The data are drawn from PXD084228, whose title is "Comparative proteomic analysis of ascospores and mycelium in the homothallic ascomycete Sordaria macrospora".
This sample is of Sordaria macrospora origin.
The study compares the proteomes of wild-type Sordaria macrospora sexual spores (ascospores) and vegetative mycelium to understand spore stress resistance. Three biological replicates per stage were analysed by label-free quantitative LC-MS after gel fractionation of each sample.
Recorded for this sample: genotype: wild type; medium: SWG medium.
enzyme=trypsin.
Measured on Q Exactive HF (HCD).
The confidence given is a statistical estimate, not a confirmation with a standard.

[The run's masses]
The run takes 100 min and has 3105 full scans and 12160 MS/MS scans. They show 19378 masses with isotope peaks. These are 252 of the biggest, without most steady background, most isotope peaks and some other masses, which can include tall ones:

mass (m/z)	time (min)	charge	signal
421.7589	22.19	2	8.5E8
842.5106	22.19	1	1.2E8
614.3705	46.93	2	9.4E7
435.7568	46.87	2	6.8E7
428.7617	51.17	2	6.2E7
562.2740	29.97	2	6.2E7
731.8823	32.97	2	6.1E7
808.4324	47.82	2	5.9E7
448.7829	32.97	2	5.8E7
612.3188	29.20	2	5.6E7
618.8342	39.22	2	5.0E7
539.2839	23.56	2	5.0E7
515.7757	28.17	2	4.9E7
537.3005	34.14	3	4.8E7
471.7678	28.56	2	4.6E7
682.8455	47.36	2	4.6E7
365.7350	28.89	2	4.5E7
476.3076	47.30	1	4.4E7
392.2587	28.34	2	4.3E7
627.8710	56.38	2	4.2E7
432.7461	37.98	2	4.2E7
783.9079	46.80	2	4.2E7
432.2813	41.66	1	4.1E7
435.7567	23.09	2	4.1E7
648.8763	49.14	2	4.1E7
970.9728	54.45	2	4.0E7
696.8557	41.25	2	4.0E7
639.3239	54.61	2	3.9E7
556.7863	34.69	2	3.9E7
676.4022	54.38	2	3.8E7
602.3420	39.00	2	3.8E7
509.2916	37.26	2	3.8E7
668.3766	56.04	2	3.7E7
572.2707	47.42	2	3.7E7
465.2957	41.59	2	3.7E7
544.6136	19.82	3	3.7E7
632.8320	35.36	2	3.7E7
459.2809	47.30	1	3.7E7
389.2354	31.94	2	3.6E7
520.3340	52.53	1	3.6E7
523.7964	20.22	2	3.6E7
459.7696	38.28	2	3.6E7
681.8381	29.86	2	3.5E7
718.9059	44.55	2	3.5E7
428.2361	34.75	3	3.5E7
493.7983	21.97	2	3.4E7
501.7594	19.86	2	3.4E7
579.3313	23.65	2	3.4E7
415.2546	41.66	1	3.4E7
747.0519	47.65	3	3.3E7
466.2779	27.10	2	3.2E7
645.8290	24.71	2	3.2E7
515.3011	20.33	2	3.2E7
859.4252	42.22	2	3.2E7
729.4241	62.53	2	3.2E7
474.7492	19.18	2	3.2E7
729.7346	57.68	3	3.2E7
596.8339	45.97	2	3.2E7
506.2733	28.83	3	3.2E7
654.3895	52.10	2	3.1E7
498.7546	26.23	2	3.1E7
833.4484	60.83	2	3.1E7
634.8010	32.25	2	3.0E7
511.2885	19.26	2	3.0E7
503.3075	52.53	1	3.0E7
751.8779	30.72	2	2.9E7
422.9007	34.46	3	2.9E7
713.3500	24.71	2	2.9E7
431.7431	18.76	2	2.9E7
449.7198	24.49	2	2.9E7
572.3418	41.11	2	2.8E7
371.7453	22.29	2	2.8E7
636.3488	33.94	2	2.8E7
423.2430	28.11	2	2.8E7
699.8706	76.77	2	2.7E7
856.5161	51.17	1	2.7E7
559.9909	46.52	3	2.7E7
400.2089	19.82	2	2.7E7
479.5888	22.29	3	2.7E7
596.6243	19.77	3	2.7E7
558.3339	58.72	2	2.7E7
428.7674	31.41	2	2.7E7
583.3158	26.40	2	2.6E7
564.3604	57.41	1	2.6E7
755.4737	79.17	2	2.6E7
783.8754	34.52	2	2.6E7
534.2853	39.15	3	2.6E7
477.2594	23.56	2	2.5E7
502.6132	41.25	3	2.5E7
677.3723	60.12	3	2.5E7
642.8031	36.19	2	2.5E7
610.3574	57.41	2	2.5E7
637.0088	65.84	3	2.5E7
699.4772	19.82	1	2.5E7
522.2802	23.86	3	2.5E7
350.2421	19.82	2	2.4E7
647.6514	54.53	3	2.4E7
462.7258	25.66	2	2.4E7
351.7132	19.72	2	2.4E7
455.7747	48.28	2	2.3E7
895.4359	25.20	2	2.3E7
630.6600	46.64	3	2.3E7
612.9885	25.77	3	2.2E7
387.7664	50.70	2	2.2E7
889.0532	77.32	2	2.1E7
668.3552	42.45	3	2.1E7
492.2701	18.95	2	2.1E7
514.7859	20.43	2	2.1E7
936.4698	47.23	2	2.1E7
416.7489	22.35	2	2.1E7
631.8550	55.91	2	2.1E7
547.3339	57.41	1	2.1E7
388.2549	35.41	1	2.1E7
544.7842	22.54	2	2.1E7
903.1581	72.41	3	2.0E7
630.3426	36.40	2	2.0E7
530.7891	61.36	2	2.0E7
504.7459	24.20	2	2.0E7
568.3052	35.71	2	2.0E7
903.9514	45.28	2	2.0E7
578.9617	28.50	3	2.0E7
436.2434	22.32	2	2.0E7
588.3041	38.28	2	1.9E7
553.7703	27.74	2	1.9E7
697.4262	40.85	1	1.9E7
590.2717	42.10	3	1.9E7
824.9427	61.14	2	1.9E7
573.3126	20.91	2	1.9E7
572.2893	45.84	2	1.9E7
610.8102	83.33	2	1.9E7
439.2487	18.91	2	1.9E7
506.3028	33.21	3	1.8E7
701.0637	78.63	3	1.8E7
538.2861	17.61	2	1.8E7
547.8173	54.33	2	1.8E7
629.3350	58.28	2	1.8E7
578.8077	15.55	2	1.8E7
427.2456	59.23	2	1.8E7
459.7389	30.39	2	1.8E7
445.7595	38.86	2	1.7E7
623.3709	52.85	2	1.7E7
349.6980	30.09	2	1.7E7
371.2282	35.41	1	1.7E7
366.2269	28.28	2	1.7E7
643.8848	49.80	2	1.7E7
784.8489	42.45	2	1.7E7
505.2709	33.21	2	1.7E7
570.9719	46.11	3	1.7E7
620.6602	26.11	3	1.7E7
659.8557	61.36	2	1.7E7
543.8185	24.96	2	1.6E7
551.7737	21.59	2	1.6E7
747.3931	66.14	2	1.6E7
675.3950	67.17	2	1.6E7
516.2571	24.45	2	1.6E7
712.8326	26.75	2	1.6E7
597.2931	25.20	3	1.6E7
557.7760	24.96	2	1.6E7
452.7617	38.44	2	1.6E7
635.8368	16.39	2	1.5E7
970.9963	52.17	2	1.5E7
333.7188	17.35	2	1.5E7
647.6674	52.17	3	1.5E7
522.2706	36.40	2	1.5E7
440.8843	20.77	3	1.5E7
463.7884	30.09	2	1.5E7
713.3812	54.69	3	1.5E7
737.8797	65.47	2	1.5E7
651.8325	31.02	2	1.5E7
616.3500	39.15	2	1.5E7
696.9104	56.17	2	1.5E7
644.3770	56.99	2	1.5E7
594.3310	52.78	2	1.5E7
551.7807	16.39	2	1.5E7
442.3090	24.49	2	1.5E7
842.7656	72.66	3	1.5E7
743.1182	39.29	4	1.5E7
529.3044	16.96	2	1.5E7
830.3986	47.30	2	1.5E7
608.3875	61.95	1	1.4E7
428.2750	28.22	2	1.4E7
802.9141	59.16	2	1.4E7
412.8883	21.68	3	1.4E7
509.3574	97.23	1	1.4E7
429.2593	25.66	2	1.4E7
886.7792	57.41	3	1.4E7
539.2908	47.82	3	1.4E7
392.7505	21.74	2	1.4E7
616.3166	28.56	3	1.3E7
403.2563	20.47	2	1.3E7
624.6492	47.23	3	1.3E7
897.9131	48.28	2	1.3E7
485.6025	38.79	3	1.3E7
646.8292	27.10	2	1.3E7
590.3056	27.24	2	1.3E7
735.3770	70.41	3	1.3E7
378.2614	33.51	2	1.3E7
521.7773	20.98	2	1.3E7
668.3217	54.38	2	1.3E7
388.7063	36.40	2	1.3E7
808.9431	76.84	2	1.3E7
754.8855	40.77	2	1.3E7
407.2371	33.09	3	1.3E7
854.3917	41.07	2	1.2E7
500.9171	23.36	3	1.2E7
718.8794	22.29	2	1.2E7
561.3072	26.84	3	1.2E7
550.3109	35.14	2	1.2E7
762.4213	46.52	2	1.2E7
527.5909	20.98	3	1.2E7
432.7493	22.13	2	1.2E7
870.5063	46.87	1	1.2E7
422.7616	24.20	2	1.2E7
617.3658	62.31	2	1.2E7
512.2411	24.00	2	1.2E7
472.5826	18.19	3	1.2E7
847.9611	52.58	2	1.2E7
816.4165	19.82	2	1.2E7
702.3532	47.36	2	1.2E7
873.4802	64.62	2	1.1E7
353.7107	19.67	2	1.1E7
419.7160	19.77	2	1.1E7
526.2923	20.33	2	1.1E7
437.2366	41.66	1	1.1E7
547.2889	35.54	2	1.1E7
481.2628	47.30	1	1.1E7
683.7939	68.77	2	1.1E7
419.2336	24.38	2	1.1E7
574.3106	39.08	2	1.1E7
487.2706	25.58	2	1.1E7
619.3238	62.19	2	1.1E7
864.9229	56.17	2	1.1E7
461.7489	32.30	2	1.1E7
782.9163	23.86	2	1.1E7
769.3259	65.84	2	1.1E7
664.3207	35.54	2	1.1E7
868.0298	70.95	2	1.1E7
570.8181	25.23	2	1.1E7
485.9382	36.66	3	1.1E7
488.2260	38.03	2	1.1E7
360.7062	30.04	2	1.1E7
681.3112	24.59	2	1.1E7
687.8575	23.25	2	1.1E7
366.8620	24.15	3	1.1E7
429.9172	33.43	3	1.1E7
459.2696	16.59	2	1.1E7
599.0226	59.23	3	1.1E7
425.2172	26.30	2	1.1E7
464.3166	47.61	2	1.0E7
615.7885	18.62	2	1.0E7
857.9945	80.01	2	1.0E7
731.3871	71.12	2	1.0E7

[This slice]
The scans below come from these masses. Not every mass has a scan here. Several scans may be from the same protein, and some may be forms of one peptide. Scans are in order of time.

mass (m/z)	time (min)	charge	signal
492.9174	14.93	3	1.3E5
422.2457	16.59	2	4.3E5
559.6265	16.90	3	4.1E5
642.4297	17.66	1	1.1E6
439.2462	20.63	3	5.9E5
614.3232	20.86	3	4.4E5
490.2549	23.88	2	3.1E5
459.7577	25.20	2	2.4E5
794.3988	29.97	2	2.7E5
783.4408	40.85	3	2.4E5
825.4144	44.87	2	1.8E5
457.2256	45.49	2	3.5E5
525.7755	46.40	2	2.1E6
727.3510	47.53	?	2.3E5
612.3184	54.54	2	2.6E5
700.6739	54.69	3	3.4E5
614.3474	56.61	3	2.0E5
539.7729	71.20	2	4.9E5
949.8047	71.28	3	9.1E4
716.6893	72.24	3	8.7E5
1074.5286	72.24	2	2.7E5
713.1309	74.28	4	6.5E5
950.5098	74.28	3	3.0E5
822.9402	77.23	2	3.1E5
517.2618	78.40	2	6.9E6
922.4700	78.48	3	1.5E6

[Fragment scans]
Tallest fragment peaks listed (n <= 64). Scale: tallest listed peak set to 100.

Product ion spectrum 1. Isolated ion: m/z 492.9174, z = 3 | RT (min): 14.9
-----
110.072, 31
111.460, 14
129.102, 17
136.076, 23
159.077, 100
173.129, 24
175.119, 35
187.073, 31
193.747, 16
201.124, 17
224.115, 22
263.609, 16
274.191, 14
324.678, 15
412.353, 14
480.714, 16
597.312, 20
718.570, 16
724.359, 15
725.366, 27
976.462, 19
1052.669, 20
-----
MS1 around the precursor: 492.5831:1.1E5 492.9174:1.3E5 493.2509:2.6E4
Explained peaks:
y1 +R: 175.119
y2 +V: 274.191
y5 +EGH: 597.312
y6 +Q: 725.366
y8 +NH: 976.462
b2 +DA: 187.073
a2: 159.077
internal-TV-CO: 173.129
internal-TV: 201.124
imm(H): 110.072
Suggested sequence: DALTVNHQEGHVR via the M+1 peak, 98%
Source protein: Pyrroline-5-carboxylate reductase (SMACR_08891, A0A8S9A3Q4)

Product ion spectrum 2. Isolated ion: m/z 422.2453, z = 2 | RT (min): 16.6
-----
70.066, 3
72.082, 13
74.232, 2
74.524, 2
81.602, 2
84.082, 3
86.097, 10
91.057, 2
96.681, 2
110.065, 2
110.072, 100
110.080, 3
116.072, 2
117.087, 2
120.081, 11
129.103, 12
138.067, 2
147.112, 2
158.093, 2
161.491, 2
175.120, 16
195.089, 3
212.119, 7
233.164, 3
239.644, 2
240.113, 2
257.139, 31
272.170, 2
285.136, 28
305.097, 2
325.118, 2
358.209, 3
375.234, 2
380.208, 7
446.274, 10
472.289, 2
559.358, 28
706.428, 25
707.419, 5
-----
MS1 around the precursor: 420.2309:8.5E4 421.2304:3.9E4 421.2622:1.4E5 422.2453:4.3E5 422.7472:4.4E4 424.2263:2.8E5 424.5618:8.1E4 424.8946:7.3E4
Explained peaks:
y1 +R: 175.120
y3 +TV: 375.234
y4 +A: 446.274
y5 +I: 559.358
y6 +F: 706.428
b2 +HF: 285.136
y1-NH3: 158.093
y3-NH3: 358.209
b3-H2O: 380.208
a2: 257.139
imm(V): 72.082
imm(L/I): 86.097
imm(H): 110.072
imm(F): 120.081
Suggested sequence: HFIATVR, 99%
Source protein: Pyrroline-5-carboxylate reductase (SMACR_08891, A0A8S9A3Q4)

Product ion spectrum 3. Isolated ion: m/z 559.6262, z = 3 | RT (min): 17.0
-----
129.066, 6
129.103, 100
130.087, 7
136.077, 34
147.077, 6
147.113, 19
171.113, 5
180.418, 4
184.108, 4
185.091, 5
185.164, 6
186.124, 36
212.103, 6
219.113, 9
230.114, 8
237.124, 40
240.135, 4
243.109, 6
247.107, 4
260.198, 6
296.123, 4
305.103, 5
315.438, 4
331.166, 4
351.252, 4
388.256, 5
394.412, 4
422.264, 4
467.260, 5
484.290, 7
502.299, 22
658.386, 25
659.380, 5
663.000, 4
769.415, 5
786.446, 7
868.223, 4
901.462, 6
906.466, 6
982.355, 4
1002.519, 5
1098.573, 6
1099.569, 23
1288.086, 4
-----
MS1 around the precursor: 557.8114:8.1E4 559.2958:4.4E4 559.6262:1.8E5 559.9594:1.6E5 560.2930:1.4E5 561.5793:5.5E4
Explained peaks: no assignments
Suggested sequence: unassigned

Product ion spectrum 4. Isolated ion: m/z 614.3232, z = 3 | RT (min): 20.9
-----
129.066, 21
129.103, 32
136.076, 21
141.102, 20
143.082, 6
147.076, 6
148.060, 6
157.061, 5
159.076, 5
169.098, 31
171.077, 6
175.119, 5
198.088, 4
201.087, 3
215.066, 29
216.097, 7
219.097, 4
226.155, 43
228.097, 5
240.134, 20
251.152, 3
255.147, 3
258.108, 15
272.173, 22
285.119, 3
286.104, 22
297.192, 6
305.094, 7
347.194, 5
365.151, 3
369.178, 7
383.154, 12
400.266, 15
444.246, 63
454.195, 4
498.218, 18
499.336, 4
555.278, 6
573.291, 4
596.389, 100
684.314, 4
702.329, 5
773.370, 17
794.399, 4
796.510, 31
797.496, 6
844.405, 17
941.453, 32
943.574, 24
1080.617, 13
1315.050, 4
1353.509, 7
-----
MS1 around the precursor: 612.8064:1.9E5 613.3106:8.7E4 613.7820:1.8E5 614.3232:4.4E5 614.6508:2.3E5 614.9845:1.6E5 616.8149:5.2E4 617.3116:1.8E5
Explained peaks:
y1 +R: 175.119
y2 +P: 272.173
y3 +K: 400.266
y4 +V: 499.336
y5 +P: 596.389
y7 +SI: 796.510
y8 +F: 943.574
b2 +GA: 129.066
b3 +S: 216.097
y2-NH3: 255.147
b3-H2O: 198.088
b4-H2O: 285.119
Suggested sequence: GASSANTGDHFSIPVKPR, 90%
Source protein: D-arabinitol 2-dehydrogenase (SMACR_06320, A0A8S8ZYX7)

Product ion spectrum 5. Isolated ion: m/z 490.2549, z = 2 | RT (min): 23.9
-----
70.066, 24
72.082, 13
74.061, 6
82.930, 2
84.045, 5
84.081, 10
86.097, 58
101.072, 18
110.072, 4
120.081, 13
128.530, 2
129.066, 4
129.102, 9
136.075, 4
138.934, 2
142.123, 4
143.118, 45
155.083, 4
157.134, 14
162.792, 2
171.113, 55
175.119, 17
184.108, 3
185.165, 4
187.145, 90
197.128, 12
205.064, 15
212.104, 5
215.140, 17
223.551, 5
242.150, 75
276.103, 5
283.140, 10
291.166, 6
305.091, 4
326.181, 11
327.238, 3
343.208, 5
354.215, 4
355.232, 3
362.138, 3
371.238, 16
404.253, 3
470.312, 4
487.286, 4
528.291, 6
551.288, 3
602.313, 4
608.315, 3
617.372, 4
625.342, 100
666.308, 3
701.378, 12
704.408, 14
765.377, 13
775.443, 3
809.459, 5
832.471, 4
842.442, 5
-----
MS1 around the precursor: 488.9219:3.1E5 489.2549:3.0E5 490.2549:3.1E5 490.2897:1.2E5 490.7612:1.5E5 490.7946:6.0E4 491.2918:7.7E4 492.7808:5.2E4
Explained peaks:
y1 +R: 175.119
y3 +PV: 371.238
y4 +V: 470.312
y5 +F: 617.372
y6 +S: 704.408
y7 +A: 775.443
y8 +G: 832.471
b2 +M(+15.99)G: 205.064
b3 +A: 276.103
y3-NH3: 354.215
b3-CH4SO: 212.104
imm(P): 70.066
imm(V): 72.082
imm(F): 120.081
Suggested sequence: M(+15.99)GASFVPVR, 99%
Source protein: adenine phosphoribosyltransferase (SMACR_04987, A0A8S8ZF45)

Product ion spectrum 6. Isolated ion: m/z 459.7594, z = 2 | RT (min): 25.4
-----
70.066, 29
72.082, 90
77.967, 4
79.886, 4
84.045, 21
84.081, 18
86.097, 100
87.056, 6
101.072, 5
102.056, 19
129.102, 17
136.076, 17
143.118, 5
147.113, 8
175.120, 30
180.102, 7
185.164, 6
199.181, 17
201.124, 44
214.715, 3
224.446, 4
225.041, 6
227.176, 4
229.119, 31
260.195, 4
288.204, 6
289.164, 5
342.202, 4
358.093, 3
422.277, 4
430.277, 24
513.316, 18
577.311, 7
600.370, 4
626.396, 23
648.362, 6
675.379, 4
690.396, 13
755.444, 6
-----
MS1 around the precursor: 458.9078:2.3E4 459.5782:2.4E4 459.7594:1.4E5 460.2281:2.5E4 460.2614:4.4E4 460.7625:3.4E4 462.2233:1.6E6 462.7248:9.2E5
Explained peaks:
y1 +R: 175.120
y2 +L: 288.204
y4 +AA: 430.277
y5 +M(+15.99): 577.311
y5++: 289.164
y6 +L: 690.396
b2 +VE: 229.119
b3 +L: 342.202
y5-CH4SO: 513.316
y6-CH4SO: 626.396
y7-CH4SO: 755.444
a2: 201.124
imm(V): 72.082
imm(E-H2O): 84.045
imm(L/I): 86.097
imm(E): 102.056
Suggested sequence: VELM(+15.99)AALR, 99%
Source protein: adenine phosphoribosyltransferase (SMACR_04987, A0A8S8ZF45)

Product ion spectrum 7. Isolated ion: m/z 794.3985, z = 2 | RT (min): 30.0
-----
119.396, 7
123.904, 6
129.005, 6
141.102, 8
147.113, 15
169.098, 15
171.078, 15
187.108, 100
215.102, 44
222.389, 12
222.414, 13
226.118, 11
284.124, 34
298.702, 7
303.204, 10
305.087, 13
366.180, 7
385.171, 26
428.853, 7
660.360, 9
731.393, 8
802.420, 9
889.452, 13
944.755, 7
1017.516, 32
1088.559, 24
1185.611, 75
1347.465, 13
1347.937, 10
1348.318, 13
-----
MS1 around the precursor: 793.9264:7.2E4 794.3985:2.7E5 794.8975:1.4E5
Explained peaks:
y1 +K: 147.113
y3 +GV: 303.204
y6 +EEV: 660.360
y7 +A: 731.393
y8 +A: 802.420
y9 +S: 889.452
y11 +GA: 1017.516
y12 +A: 1088.559
y13 +P: 1185.611
b2 +DV: 215.102
b3-H2O: 284.124
b4-H2O: 385.171
a2: 187.108
internal-PA-CO: 141.102
internal-PA: 169.098
internal-PAG: 226.118
Suggested sequence: DVSTPAGASAAEEVGVK, 99%
Source protein: Cytosolic Fe-S cluster assembly factor CFD1 (SMACR_03158, A0A8S8ZU34)

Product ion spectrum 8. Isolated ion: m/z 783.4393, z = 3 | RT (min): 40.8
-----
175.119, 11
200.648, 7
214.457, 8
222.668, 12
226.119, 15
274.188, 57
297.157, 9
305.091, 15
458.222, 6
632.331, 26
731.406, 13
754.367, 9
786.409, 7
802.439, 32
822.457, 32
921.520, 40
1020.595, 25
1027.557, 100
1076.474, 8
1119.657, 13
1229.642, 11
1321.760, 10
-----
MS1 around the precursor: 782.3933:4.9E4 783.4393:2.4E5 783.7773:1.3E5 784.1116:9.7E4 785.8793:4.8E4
Explained peaks:
y1 +R: 175.119
y2 +V: 274.188
y6: 632.331
y7 +V: 731.406
y8 +A: 802.439
y10 +PQ: 1027.557
y12 +TT: 1229.642
b9: 822.457
b10 +V: 921.520
b11 +V: 1020.595
b12 +V: 1119.657
b14 +TT: 1321.760
internal-PQ: 226.119
internal-PQA: 297.157
Suggested sequence: ARPGQLAGAVVVTTPQAVATADVR, 90%
Source protein: Cytosolic Fe-S cluster assembly factor CFD1 (SMACR_03158, A0A8S8ZU34)

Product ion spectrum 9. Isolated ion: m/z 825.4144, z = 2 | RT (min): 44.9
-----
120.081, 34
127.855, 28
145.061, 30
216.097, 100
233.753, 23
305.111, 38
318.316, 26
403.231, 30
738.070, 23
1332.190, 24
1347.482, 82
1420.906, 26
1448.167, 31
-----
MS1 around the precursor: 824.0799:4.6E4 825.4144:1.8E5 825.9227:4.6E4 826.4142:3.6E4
Explained peaks:
y4: 403.231
b2 +SG: 145.061
b3 +A: 216.097
Suggested sequence: SGALDTESLC(+57.02)LVAGQK via the M+1 peak, 60%
Source protein: Exosome complex component RRP45 (SMACR_06484, A0A8S8ZQI9), if the peptide is right

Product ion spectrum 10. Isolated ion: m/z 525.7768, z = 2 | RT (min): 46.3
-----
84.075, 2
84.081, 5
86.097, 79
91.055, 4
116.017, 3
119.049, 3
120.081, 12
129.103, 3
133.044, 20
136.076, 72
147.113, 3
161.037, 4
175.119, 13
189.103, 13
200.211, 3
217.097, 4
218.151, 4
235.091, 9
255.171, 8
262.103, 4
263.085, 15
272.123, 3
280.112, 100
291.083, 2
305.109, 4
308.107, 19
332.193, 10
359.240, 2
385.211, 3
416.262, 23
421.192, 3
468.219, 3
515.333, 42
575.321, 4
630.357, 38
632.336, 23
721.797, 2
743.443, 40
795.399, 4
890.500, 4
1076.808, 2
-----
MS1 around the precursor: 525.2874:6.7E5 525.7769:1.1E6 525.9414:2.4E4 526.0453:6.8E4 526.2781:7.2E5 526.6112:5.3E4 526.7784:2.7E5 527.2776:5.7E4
Explained peaks:
y1 +R: 175.119
y3 +LA: 359.240
y4 +G: 416.262
y5 +V: 515.333
y6 +D: 630.357
y7 +L: 743.443
b2 +C(+57.02)F: 308.107
b3 +L: 421.192
a1: 133.044
a2: 280.112
internal-DVG: 272.123
internal-LDVG: 385.211
imm(L/I): 86.097
imm(F): 120.081
Suggested sequence: C(+57.02)FLDVGLAR, 99%
Source protein: Ribosomal protein L5 homologue (smu4331, Q2WEJ8)

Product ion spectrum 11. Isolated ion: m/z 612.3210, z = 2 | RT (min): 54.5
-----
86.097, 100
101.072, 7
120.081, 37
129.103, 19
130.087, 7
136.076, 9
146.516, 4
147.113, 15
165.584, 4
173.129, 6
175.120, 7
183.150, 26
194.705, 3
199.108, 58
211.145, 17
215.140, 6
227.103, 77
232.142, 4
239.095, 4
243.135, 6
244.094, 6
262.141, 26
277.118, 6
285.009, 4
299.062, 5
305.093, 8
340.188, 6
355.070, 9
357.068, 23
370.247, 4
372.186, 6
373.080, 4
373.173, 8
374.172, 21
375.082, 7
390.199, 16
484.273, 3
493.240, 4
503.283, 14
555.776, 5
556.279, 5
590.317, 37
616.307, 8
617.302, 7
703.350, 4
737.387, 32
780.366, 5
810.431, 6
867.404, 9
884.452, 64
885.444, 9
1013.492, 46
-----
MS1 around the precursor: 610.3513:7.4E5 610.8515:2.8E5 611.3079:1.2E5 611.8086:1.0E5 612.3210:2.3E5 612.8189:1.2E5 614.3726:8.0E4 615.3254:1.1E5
Explained peaks:
y1 +K: 147.113
y2 +D: 262.141
y3 +Q: 390.199
y4 +L: 503.283
y5 +S: 590.317
y6 +F: 737.387
y7 +F: 884.452
y8 +E: 1013.492
y9++ +P: 555.776
b2 +LP: 211.145
b3 +E: 340.188
y1-H2O: 129.103
y1-NH3: 130.087
y3-H2O: 372.186
y3-NH3: 373.173
b5-H2O: 616.307
b6-H2O: 703.350
a2: 183.150
internal-PE-CO: 199.108
internal-PE: 227.103
internal-QD: 244.094
internal-EF: 277.118
internal-PEF: 374.172
imm(L/I): 86.097
imm(Q): 101.072
imm(F): 120.081
y9++ isotope: 556.279
Suggested sequence: LPEFFSLQDK, 99%
Source protein: Uncharacterized protein (SMACR_04992, A0A8S8ZZE8)

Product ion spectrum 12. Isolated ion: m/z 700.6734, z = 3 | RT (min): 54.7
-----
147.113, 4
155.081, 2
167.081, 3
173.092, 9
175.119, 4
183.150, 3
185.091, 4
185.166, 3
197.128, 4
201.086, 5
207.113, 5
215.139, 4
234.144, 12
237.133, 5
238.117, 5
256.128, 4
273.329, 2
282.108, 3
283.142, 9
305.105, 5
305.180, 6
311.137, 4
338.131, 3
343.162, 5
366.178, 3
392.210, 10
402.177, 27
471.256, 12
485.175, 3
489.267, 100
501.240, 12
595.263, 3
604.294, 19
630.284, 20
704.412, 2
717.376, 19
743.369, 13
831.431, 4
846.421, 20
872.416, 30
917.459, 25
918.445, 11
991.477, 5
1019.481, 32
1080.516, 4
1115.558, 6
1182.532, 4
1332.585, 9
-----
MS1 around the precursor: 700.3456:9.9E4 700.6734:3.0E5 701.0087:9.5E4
Explained peaks:
y1 +K: 147.113
y2 +S: 234.144
y3 +A: 305.180
y4 +S: 392.210
y5 +P: 489.267
y6 +D: 604.294
y7 +I: 717.376
y8 +E: 846.421
y9 +A: 917.459
y10 +Y: 1080.516
b3 +TYH: 402.177
b4 +V: 501.240
b5 +E: 630.284
b6 +L: 743.369
b7 +E: 872.416
b8 +F: 1019.481
b9 +Y: 1182.532
y5-H2O: 471.256
internal-PS-H2O: 167.081
internal-AE-CO: 173.092
internal-PS: 185.091
internal-AE: 201.086
internal-HV: 237.133
internal-PSA-H2O: 238.117
internal-PSA: 256.128
internal-FY-CO: 283.142
internal-FY: 311.137
internal-PSAS: 343.162
internal-HVE: 366.178
Suggested sequence: TYHVELEFYAEIDPSASK via the M+1 peak, 99%
Source protein: CS domain-containing protein (SMACR_02474, A0A8S8ZKS4)

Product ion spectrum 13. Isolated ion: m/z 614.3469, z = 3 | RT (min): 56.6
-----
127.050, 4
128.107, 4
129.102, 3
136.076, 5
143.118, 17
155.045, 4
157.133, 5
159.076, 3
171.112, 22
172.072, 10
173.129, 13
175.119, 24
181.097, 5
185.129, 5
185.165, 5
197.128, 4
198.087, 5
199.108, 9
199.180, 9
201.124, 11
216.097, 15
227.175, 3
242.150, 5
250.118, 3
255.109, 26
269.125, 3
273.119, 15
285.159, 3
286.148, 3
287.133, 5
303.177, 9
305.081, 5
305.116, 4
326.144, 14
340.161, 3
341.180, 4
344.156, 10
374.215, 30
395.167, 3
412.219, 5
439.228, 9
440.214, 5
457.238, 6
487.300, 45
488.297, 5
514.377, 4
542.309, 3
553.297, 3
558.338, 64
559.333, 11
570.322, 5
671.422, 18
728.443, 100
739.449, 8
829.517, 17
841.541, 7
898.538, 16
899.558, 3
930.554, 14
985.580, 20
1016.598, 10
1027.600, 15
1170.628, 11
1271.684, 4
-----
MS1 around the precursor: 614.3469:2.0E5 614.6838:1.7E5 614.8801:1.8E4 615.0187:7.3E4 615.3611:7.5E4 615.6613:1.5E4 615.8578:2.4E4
Explained peaks:
y1 +R: 175.119
y2 +Q: 303.177
y3 +A: 374.215
y4 +L: 487.300
y5 +A: 558.338
y6 +L: 671.422
y7 +G: 728.443
y9 +GI: 898.538
y10 +S: 985.580
b2 +GN: 172.072
b3 +T: 273.119
b4 +A: 344.156
b5 +L: 457.238
b6 +I: 570.322
b14: 1170.628
y2-NH3: 286.148
b2-NH3: 155.045
b3-H2O: 255.109
b4-H2O: 326.144
b5-H2O: 439.228
b5-NH3: 440.214
b6-NH3: 553.297
internal-GI-CO: 143.118
internal-AL-CO: 157.133
internal-TG: 159.076
internal-GI: 171.112
internal-AL: 185.129
internal-NT-H2O: 198.087
internal-LI-CO: 199.180
internal-NT: 216.097
internal-LI: 227.175
internal-GLA: 242.150
internal-NTA-H2O: 269.125
internal-NTA: 287.133
Suggested sequence: GNTALITGGASGIGLALAQR, 99%
Source protein: 20beta-hydroxysteroid dehydrogenase (SMACR_07804, A0A8S8ZKZ8)

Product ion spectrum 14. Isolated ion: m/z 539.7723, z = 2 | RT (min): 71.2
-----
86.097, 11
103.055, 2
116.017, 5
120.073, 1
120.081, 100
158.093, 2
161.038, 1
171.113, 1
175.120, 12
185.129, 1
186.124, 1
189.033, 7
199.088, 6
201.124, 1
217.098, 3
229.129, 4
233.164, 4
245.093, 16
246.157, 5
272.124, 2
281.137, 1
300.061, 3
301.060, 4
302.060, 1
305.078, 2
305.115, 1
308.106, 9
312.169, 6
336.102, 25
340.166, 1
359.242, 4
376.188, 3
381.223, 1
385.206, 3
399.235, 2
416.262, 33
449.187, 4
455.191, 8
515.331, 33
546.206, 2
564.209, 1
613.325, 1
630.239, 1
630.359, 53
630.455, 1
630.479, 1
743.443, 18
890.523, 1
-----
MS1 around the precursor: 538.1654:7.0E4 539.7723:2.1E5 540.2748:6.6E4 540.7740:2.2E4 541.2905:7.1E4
Relative to scan 10, this peptide measures about 27.99 Da heavier. Shared peaks include that scan's y1, y3, y4, y5, y6 and y7. Moved by the same mass: scan 10's b2 to 336.102, b3 to 449.187.
Explained peaks:
y1 +R: 175.120
y2 +A: 246.157
y3 +L: 359.242
y4 +G: 416.262
y5 +V: 515.331
y6 +D: 630.359
y7 +L: 743.443
b1 +(+27.99)-C(+57.02): 189.033
b2 +F: 336.102
b3 +L: 449.187
b4 +D: 564.209
y1-NH3: 158.093
y2-NH3: 229.129
y4-NH3: 399.235
b4-H2O: 546.206
a1: 161.038
a2: 308.106
internal-GL: 171.113
internal-LA: 185.129
internal-DVG: 272.124
internal-FLD: 376.188
internal-LDVG: 385.206
imm(L/I): 86.097
imm(F): 120.081
Suggested sequence: (+27.99)-C(+57.02)FLDVGLAR, 90%
Source protein: Ribosomal protein L5 homologue (smu4331, Q2WEJ8)

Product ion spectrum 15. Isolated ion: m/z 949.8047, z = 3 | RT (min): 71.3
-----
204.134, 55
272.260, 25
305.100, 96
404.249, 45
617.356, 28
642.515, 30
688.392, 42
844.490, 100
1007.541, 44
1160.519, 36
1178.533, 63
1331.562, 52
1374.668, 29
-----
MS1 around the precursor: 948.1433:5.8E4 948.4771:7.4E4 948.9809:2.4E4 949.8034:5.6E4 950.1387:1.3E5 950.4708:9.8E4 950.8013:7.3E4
Explained peaks:
y2 +GK: 204.134
y4 +SL: 404.249
y6 +NV: 617.356
y7 +A: 688.392
y9 +GV: 844.490
y10 +Y: 1007.541
b9: 1178.533
b9-H2O: 1160.519
b11-H2O: 1374.668
Suggested sequence: EFDQYRPLELTFGDEYGVANVSLGK, 90%
Source protein: Exosome complex component RRP45 (SMACR_06484, A0A8S8ZQI9)

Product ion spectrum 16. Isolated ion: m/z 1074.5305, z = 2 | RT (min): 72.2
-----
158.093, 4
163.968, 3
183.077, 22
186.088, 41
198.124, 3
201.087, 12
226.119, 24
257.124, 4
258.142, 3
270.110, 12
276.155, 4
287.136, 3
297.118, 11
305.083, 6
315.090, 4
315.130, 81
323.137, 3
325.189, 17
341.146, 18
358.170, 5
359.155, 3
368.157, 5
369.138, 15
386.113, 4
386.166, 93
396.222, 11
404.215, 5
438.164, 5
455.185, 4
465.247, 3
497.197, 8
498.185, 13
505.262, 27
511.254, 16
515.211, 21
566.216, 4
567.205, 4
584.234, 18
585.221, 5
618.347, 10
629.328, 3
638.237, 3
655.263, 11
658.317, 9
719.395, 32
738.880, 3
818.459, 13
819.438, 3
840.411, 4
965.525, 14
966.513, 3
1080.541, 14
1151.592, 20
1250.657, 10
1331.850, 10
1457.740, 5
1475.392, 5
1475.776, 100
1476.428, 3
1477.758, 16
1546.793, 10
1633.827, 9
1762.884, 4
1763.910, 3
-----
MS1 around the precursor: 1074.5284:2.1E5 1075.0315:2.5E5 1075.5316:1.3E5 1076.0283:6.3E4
Explained peaks:
y2 +EK: 276.155
y3 +Q: 404.215
y4 +T: 505.262
y5 +L: 618.347
y6 +T: 719.395
y7 +V: 818.459
y8 +F: 965.525
y9 +D: 1080.541
y10 +A: 1151.592
y11 +V: 1250.657
y13 +PQ: 1475.776
y14 +A: 1546.793
y15 +S: 1633.827
y16 +E: 1762.884
b2 +(+42.01)-SA: 201.087
b3 +N: 315.130
b4 +A: 386.166
b5 +E: 515.211
y2-H2O: 258.142
y13-H2O: 1457.740
b2-H2O: 183.077
b3-H2O: 297.118
b4-H2O: 368.157
b4-NH3: 369.138
b5-H2O: 497.197
b5-NH3: 498.185
b6-H2O: 584.234
b6-NH3: 585.221
b7-H2O: 655.263
a3: 287.136
a4: 358.170
internal-AN-CO: 158.093
internal-AN: 186.088
internal-PQ-CO: 198.124
internal-PQ: 226.119
internal-ANA: 257.124
internal-PQV: 325.189
internal-TQE-H2O: 341.146
internal-TQE: 359.155
internal-APQV: 396.222
internal-PQVAD: 511.254
internal-PQVADF: 658.317
Suggested sequence: (+42.01)-SANAESAPQVADFVTLTQEK, 99%
Source protein: adenine phosphoribosyltransferase (SMACR_04987, A0A8S8ZF45)

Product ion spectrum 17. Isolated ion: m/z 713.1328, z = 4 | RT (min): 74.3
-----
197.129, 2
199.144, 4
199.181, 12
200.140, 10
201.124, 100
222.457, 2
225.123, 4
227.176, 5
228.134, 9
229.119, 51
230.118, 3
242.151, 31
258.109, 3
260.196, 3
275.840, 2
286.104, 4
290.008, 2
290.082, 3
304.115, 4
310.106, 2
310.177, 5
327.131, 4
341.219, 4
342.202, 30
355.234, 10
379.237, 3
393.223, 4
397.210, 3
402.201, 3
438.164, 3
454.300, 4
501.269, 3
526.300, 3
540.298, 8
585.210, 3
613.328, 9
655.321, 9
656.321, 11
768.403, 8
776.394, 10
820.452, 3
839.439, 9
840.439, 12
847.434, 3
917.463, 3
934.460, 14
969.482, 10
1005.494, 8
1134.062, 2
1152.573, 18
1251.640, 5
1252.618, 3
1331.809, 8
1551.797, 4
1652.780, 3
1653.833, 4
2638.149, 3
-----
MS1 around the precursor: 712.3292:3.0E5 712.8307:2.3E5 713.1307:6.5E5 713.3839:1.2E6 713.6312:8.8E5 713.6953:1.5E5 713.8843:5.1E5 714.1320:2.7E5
Explained peaks:
y2 +LK: 260.196
y4 +HE: 526.300
y5 +S: 613.328
y6 +Y: 776.394
y7 +A: 847.434
y8 +S: 934.460
y9 +A: 1005.494
y10 +F: 1152.573
y11 +V: 1251.640
y14 +GDK: 1551.797
y21++: 1134.062
b2 +DI: 229.119
b3 +I: 342.202
a2: 201.124
internal-VV: 199.144
internal-II-CO: 199.181
internal-QV-CO: 200.140
internal-II: 227.176
internal-QV: 228.134
internal-LQ: 242.151
internal-SSE-H2O: 286.104
internal-SSE: 304.115
internal-LQV: 341.219
internal-ILQ: 355.234
internal-TGDK: 402.201
internal-ILQV: 454.300
Suggested sequence: DIILQVVSSEITGDKVFASAYSHELK, 99%
Source protein: Ribosomal protein L5 homologue (smu4331, Q2WEJ8)

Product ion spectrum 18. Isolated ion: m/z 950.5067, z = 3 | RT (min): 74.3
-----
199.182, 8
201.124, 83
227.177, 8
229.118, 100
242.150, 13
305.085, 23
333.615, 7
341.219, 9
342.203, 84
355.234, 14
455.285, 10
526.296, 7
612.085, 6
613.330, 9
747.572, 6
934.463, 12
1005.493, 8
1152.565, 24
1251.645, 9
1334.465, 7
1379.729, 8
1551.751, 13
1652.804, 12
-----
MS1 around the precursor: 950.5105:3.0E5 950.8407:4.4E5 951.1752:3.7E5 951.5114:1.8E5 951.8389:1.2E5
Same neutral mass as scan 17, at another charge and at about the same time. Shared peaks include scan 17's b2, b3, y4, y5, y8, y9, y10 and y11.
Explained peaks:
y4: 526.296
y5 +S: 613.330
y8 +SAY: 934.463
y9 +A: 1005.493
y10 +F: 1152.565
y11 +V: 1251.645
y12 +K: 1379.729
y14 +GD: 1551.751
y15 +T: 1652.804
b2 +DI: 229.118
b3 +I: 342.203
b4 +L: 455.285
a2: 201.124
internal-II-CO: 199.182
internal-II: 227.177
internal-LQ: 242.150
internal-LQV: 341.219
internal-ILQ: 355.234
Suggested sequence: DIILQVVSSEITGDKVFASAYSHELK, 90%
Source protein: Ribosomal protein L5 homologue (smu4331, Q2WEJ8)

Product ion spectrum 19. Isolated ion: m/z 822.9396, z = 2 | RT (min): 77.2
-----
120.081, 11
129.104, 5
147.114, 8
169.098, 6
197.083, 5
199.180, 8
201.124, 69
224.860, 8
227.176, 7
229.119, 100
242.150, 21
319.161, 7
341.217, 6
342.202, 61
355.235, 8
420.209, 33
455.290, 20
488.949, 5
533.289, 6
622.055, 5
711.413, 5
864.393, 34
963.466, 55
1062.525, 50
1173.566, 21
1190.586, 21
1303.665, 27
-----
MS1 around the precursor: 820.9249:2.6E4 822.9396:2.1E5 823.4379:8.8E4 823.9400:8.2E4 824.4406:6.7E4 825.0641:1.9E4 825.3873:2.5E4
Explained peaks:
y1 +K: 147.114
y3 +GD: 319.161
y4 +T: 420.209
y5 +I: 533.289
y8 +S(+27.99)SE: 864.393
y9 +V: 963.466
y10 +V: 1062.525
y11 +Q: 1190.586
y12 +L: 1303.665
b2 +DI: 229.119
b3 +I: 342.202
b4 +L: 455.290
y11-NH3: 1173.566
a2: 201.124
internal-II-CO: 199.180
internal-II: 227.176
internal-LQ: 242.150
internal-LQV: 341.217
internal-ILQ: 355.235
Suggested sequence: DIILQVVS(+27.99)SEITGDK, 45%; alternatively DIILQVVSS(+27.99)EITGDK, 45%
Same sequence; the site is what is uncertain.
Source protein: Ribosomal protein L5 homologue (smu4331, Q2WEJ8)

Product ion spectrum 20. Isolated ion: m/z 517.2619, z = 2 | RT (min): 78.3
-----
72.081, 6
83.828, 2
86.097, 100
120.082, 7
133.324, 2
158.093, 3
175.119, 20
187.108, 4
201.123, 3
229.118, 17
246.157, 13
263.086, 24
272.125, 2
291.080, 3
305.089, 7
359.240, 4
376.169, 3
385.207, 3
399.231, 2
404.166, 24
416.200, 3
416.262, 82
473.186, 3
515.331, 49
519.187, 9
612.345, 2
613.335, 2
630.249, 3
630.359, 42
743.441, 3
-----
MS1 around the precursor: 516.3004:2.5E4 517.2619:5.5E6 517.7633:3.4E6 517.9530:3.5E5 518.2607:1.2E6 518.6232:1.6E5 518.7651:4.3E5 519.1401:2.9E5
Compared with scan 10, the neutral mass is about 17.03 Da lighter. The peaks in common include scan 10's y1, y3, y4, y5, y6 and y7. Moved by the same mass: that scan's b2 to 291.080, b3 to 404.166.
Explained peaks:
y1 +R: 175.119
y2 +A: 246.157
y3 +L: 359.240
y4 +G: 416.262
y5 +V: 515.331
y6 +D: 630.359
y7 +L: 743.441
b2 +C(+39.99)F: 291.080
b3 +L: 404.166
b4 +D: 519.187
y1-NH3: 158.093
y4-NH3: 399.231
y6-H2O: 612.345
y6-NH3: 613.335
a2: 263.086
a3: 376.169
internal-LD-CO: 201.123
internal-LD: 229.118
internal-DVG: 272.125
internal-LDVG: 385.207
imm(V): 72.081
imm(L/I): 86.097
imm(F): 120.082
Suggested sequence: C(+39.99)FLDVGLAR, 75%
Source protein: Ribosomal protein L5 homologue (smu4331, Q2WEJ8), if the peptide is right

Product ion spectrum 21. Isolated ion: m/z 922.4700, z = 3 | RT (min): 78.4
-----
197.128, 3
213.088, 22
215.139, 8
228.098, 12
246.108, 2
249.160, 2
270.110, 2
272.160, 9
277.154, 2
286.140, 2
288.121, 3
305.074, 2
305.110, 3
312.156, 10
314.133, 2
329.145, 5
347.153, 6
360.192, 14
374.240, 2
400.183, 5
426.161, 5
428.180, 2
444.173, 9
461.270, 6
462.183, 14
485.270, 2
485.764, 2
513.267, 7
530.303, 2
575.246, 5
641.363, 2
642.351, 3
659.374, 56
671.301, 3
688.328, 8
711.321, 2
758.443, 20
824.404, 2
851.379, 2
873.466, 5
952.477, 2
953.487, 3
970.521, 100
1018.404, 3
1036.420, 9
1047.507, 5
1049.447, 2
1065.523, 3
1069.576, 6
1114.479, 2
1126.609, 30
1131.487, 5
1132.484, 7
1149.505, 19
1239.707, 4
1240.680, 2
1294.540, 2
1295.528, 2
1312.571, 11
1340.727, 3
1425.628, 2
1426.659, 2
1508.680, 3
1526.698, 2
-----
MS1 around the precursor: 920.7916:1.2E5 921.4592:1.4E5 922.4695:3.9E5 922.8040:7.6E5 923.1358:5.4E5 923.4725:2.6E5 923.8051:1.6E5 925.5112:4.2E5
Explained peaks:
y3 +NLK: 374.240
y4 +S: 461.270
y6 +PT: 659.374
y7 +V: 758.443
y8 +D: 873.466
y9 +P: 970.521
y9++: 485.764
y11 +GV: 1126.609
y13 +TI: 1340.727
b3 +SSA: 246.108
b4 +T: 347.153
b5 +D: 462.183
b10: 1036.420
b11 +I: 1149.505
b12 +Y: 1312.571
b14 +LT: 1526.698
y6-H2O: 641.363
y6-NH3: 642.351
y9-NH3: 953.487
b3-H2O: 228.098
b4-H2O: 329.145
b5-H2O: 444.173
b10-H2O: 1018.404
b11-H2O: 1131.487
b11-NH3: 1132.484
b14-H2O: 1508.680
internal-VP: 197.128
internal-DP: 213.088
internal-LT: 215.139
internal-IY-CO: 249.160
internal-ATD-H2O: 270.110
internal-TIG: 272.160
internal-IY: 277.154
internal-PTS: 286.140
internal-ATD: 288.121
internal-VPD: 312.156
internal-TDP: 314.133
internal-PTSN: 400.183
internal-PESN: 428.180
internal-PTSNL: 513.267
internal-PESNF: 575.246
internal-PESNFI: 688.328
Suggested sequence: SSATDPESNFIYLTIGVPDVPTSNLK, 99%
Source protein: CS domain-containing protein (SMACR_02474, A0A8S8ZKS4)

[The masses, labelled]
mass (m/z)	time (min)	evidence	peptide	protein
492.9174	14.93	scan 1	DALTVNHQEGHVR via the M+1 peak	Pyrroline-5-carboxylate reductase (A0A8S9A3Q4)
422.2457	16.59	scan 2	HFIATVR	Pyrroline-5-carboxylate reductase (A0A8S9A3Q4)
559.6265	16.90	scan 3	no label	-
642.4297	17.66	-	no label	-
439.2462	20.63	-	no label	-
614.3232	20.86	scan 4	GASSANTGDHFSIPVKPR	D-arabinitol 2-dehydrogenase (A0A8S8ZYX7)
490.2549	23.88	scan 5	M(+15.99)GASFVPVR	adenine phosphoribosyltransferase (A0A8S8ZF45)
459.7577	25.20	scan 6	VELM(+15.99)AALR	adenine phosphoribosyltransferase (A0A8S8ZF45)
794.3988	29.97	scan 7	DVSTPAGASAAEEVGVK	Cytosolic Fe-S cluster assembly factor CFD1 (A0A8S8ZU34)
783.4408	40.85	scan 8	ARPGQLAGAVVVTTPQAVATADVR	Cytosolic Fe-S cluster assembly factor CFD1 (A0A8S8ZU34)
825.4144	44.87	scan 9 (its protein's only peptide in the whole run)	SGALDTESLC(+57.02)LVAGQK via the M+1 peak (uncertain)	Exosome complex component RRP45 (A0A8S8ZQI9), if the peptide is right (rests on one peptide)
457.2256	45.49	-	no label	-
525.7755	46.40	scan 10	C(+57.02)FLDVGLAR	Ribosomal protein L5 homologue (Q2WEJ8)
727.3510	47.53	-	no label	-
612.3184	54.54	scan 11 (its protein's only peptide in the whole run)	LPEFFSLQDK	Uncharacterized protein (A0A8S8ZZE8) (rests on one peptide)
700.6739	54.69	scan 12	TYHVELEFYAEIDPSASK via the M+1 peak	CS domain-containing protein (A0A8S8ZKS4)
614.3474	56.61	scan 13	GNTALITGGASGIGLALAQR	20beta-hydroxysteroid dehydrogenase (A0A8S8ZKZ8)
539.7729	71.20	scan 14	(+27.99)-C(+57.02)FLDVGLAR	Ribosomal protein L5 homologue (Q2WEJ8)
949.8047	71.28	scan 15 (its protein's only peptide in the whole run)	EFDQYRPLELTFGDEYGVANVSLGK	Exosome complex component RRP45 (A0A8S8ZQI9) (rests on one peptide)
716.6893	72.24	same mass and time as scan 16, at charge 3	(+42.01)-SANAESAPQVADFVTLTQEK	adenine phosphoribosyltransferase (A0A8S8ZF45)
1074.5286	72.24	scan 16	(+42.01)-SANAESAPQVADFVTLTQEK	adenine phosphoribosyltransferase (A0A8S8ZF45)
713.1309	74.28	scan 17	DIILQVVSSEITGDKVFASAYSHELK	Ribosomal protein L5 homologue (Q2WEJ8)
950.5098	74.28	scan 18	DIILQVVSSEITGDKVFASAYSHELK	Ribosomal protein L5 homologue (Q2WEJ8)
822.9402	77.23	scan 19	DIILQVVS(+27.99)SEITGDK (site uncertain)	Ribosomal protein L5 homologue (Q2WEJ8)
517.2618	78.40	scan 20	C(+39.99)FLDVGLAR (uncertain)	Ribosomal protein L5 homologue (Q2WEJ8), if the peptide is right
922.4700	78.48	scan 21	SSATDPESNFIYLTIGVPDVPTSNLK	CS domain-containing protein (A0A8S8ZKS4)

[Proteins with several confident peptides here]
- Scans 1 and 2: 2 peptides of Pyrroline-5-carboxylate reductase (SMACR_08891, A0A8S9A3Q4). These scans cover residues 54-60 and 121-133 of its 331 residues.
- Scans 5, 6 and 16: 3 peptides of adenine phosphoribosyltransferase (SMACR_04987, A0A8S8ZF45). These scans cover residues 2-21, 53-60 and 124-132 of its 226 residues.
- Scans 7 and 8: 2 peptides of Cytosolic Fe-S cluster assembly factor CFD1 (SMACR_03158, A0A8S8ZU34). These scans cover residues 151-174 and 257-273 of its 304 residues.
- Scans 10, 14, 17, 18 and 19: 3 peptides of Ribosomal protein L5 homologue (smu4331, Q2WEJ8). These scans cover residues 3-28 and 91-99 of its 122 residues. Scan 20 may belong here too.
- Scans 12 and 21: 2 peptides of CS domain-containing protein (SMACR_02474, A0A8S8ZKS4). These scans cover residues 15-40 and 60-77 of its 221 residues.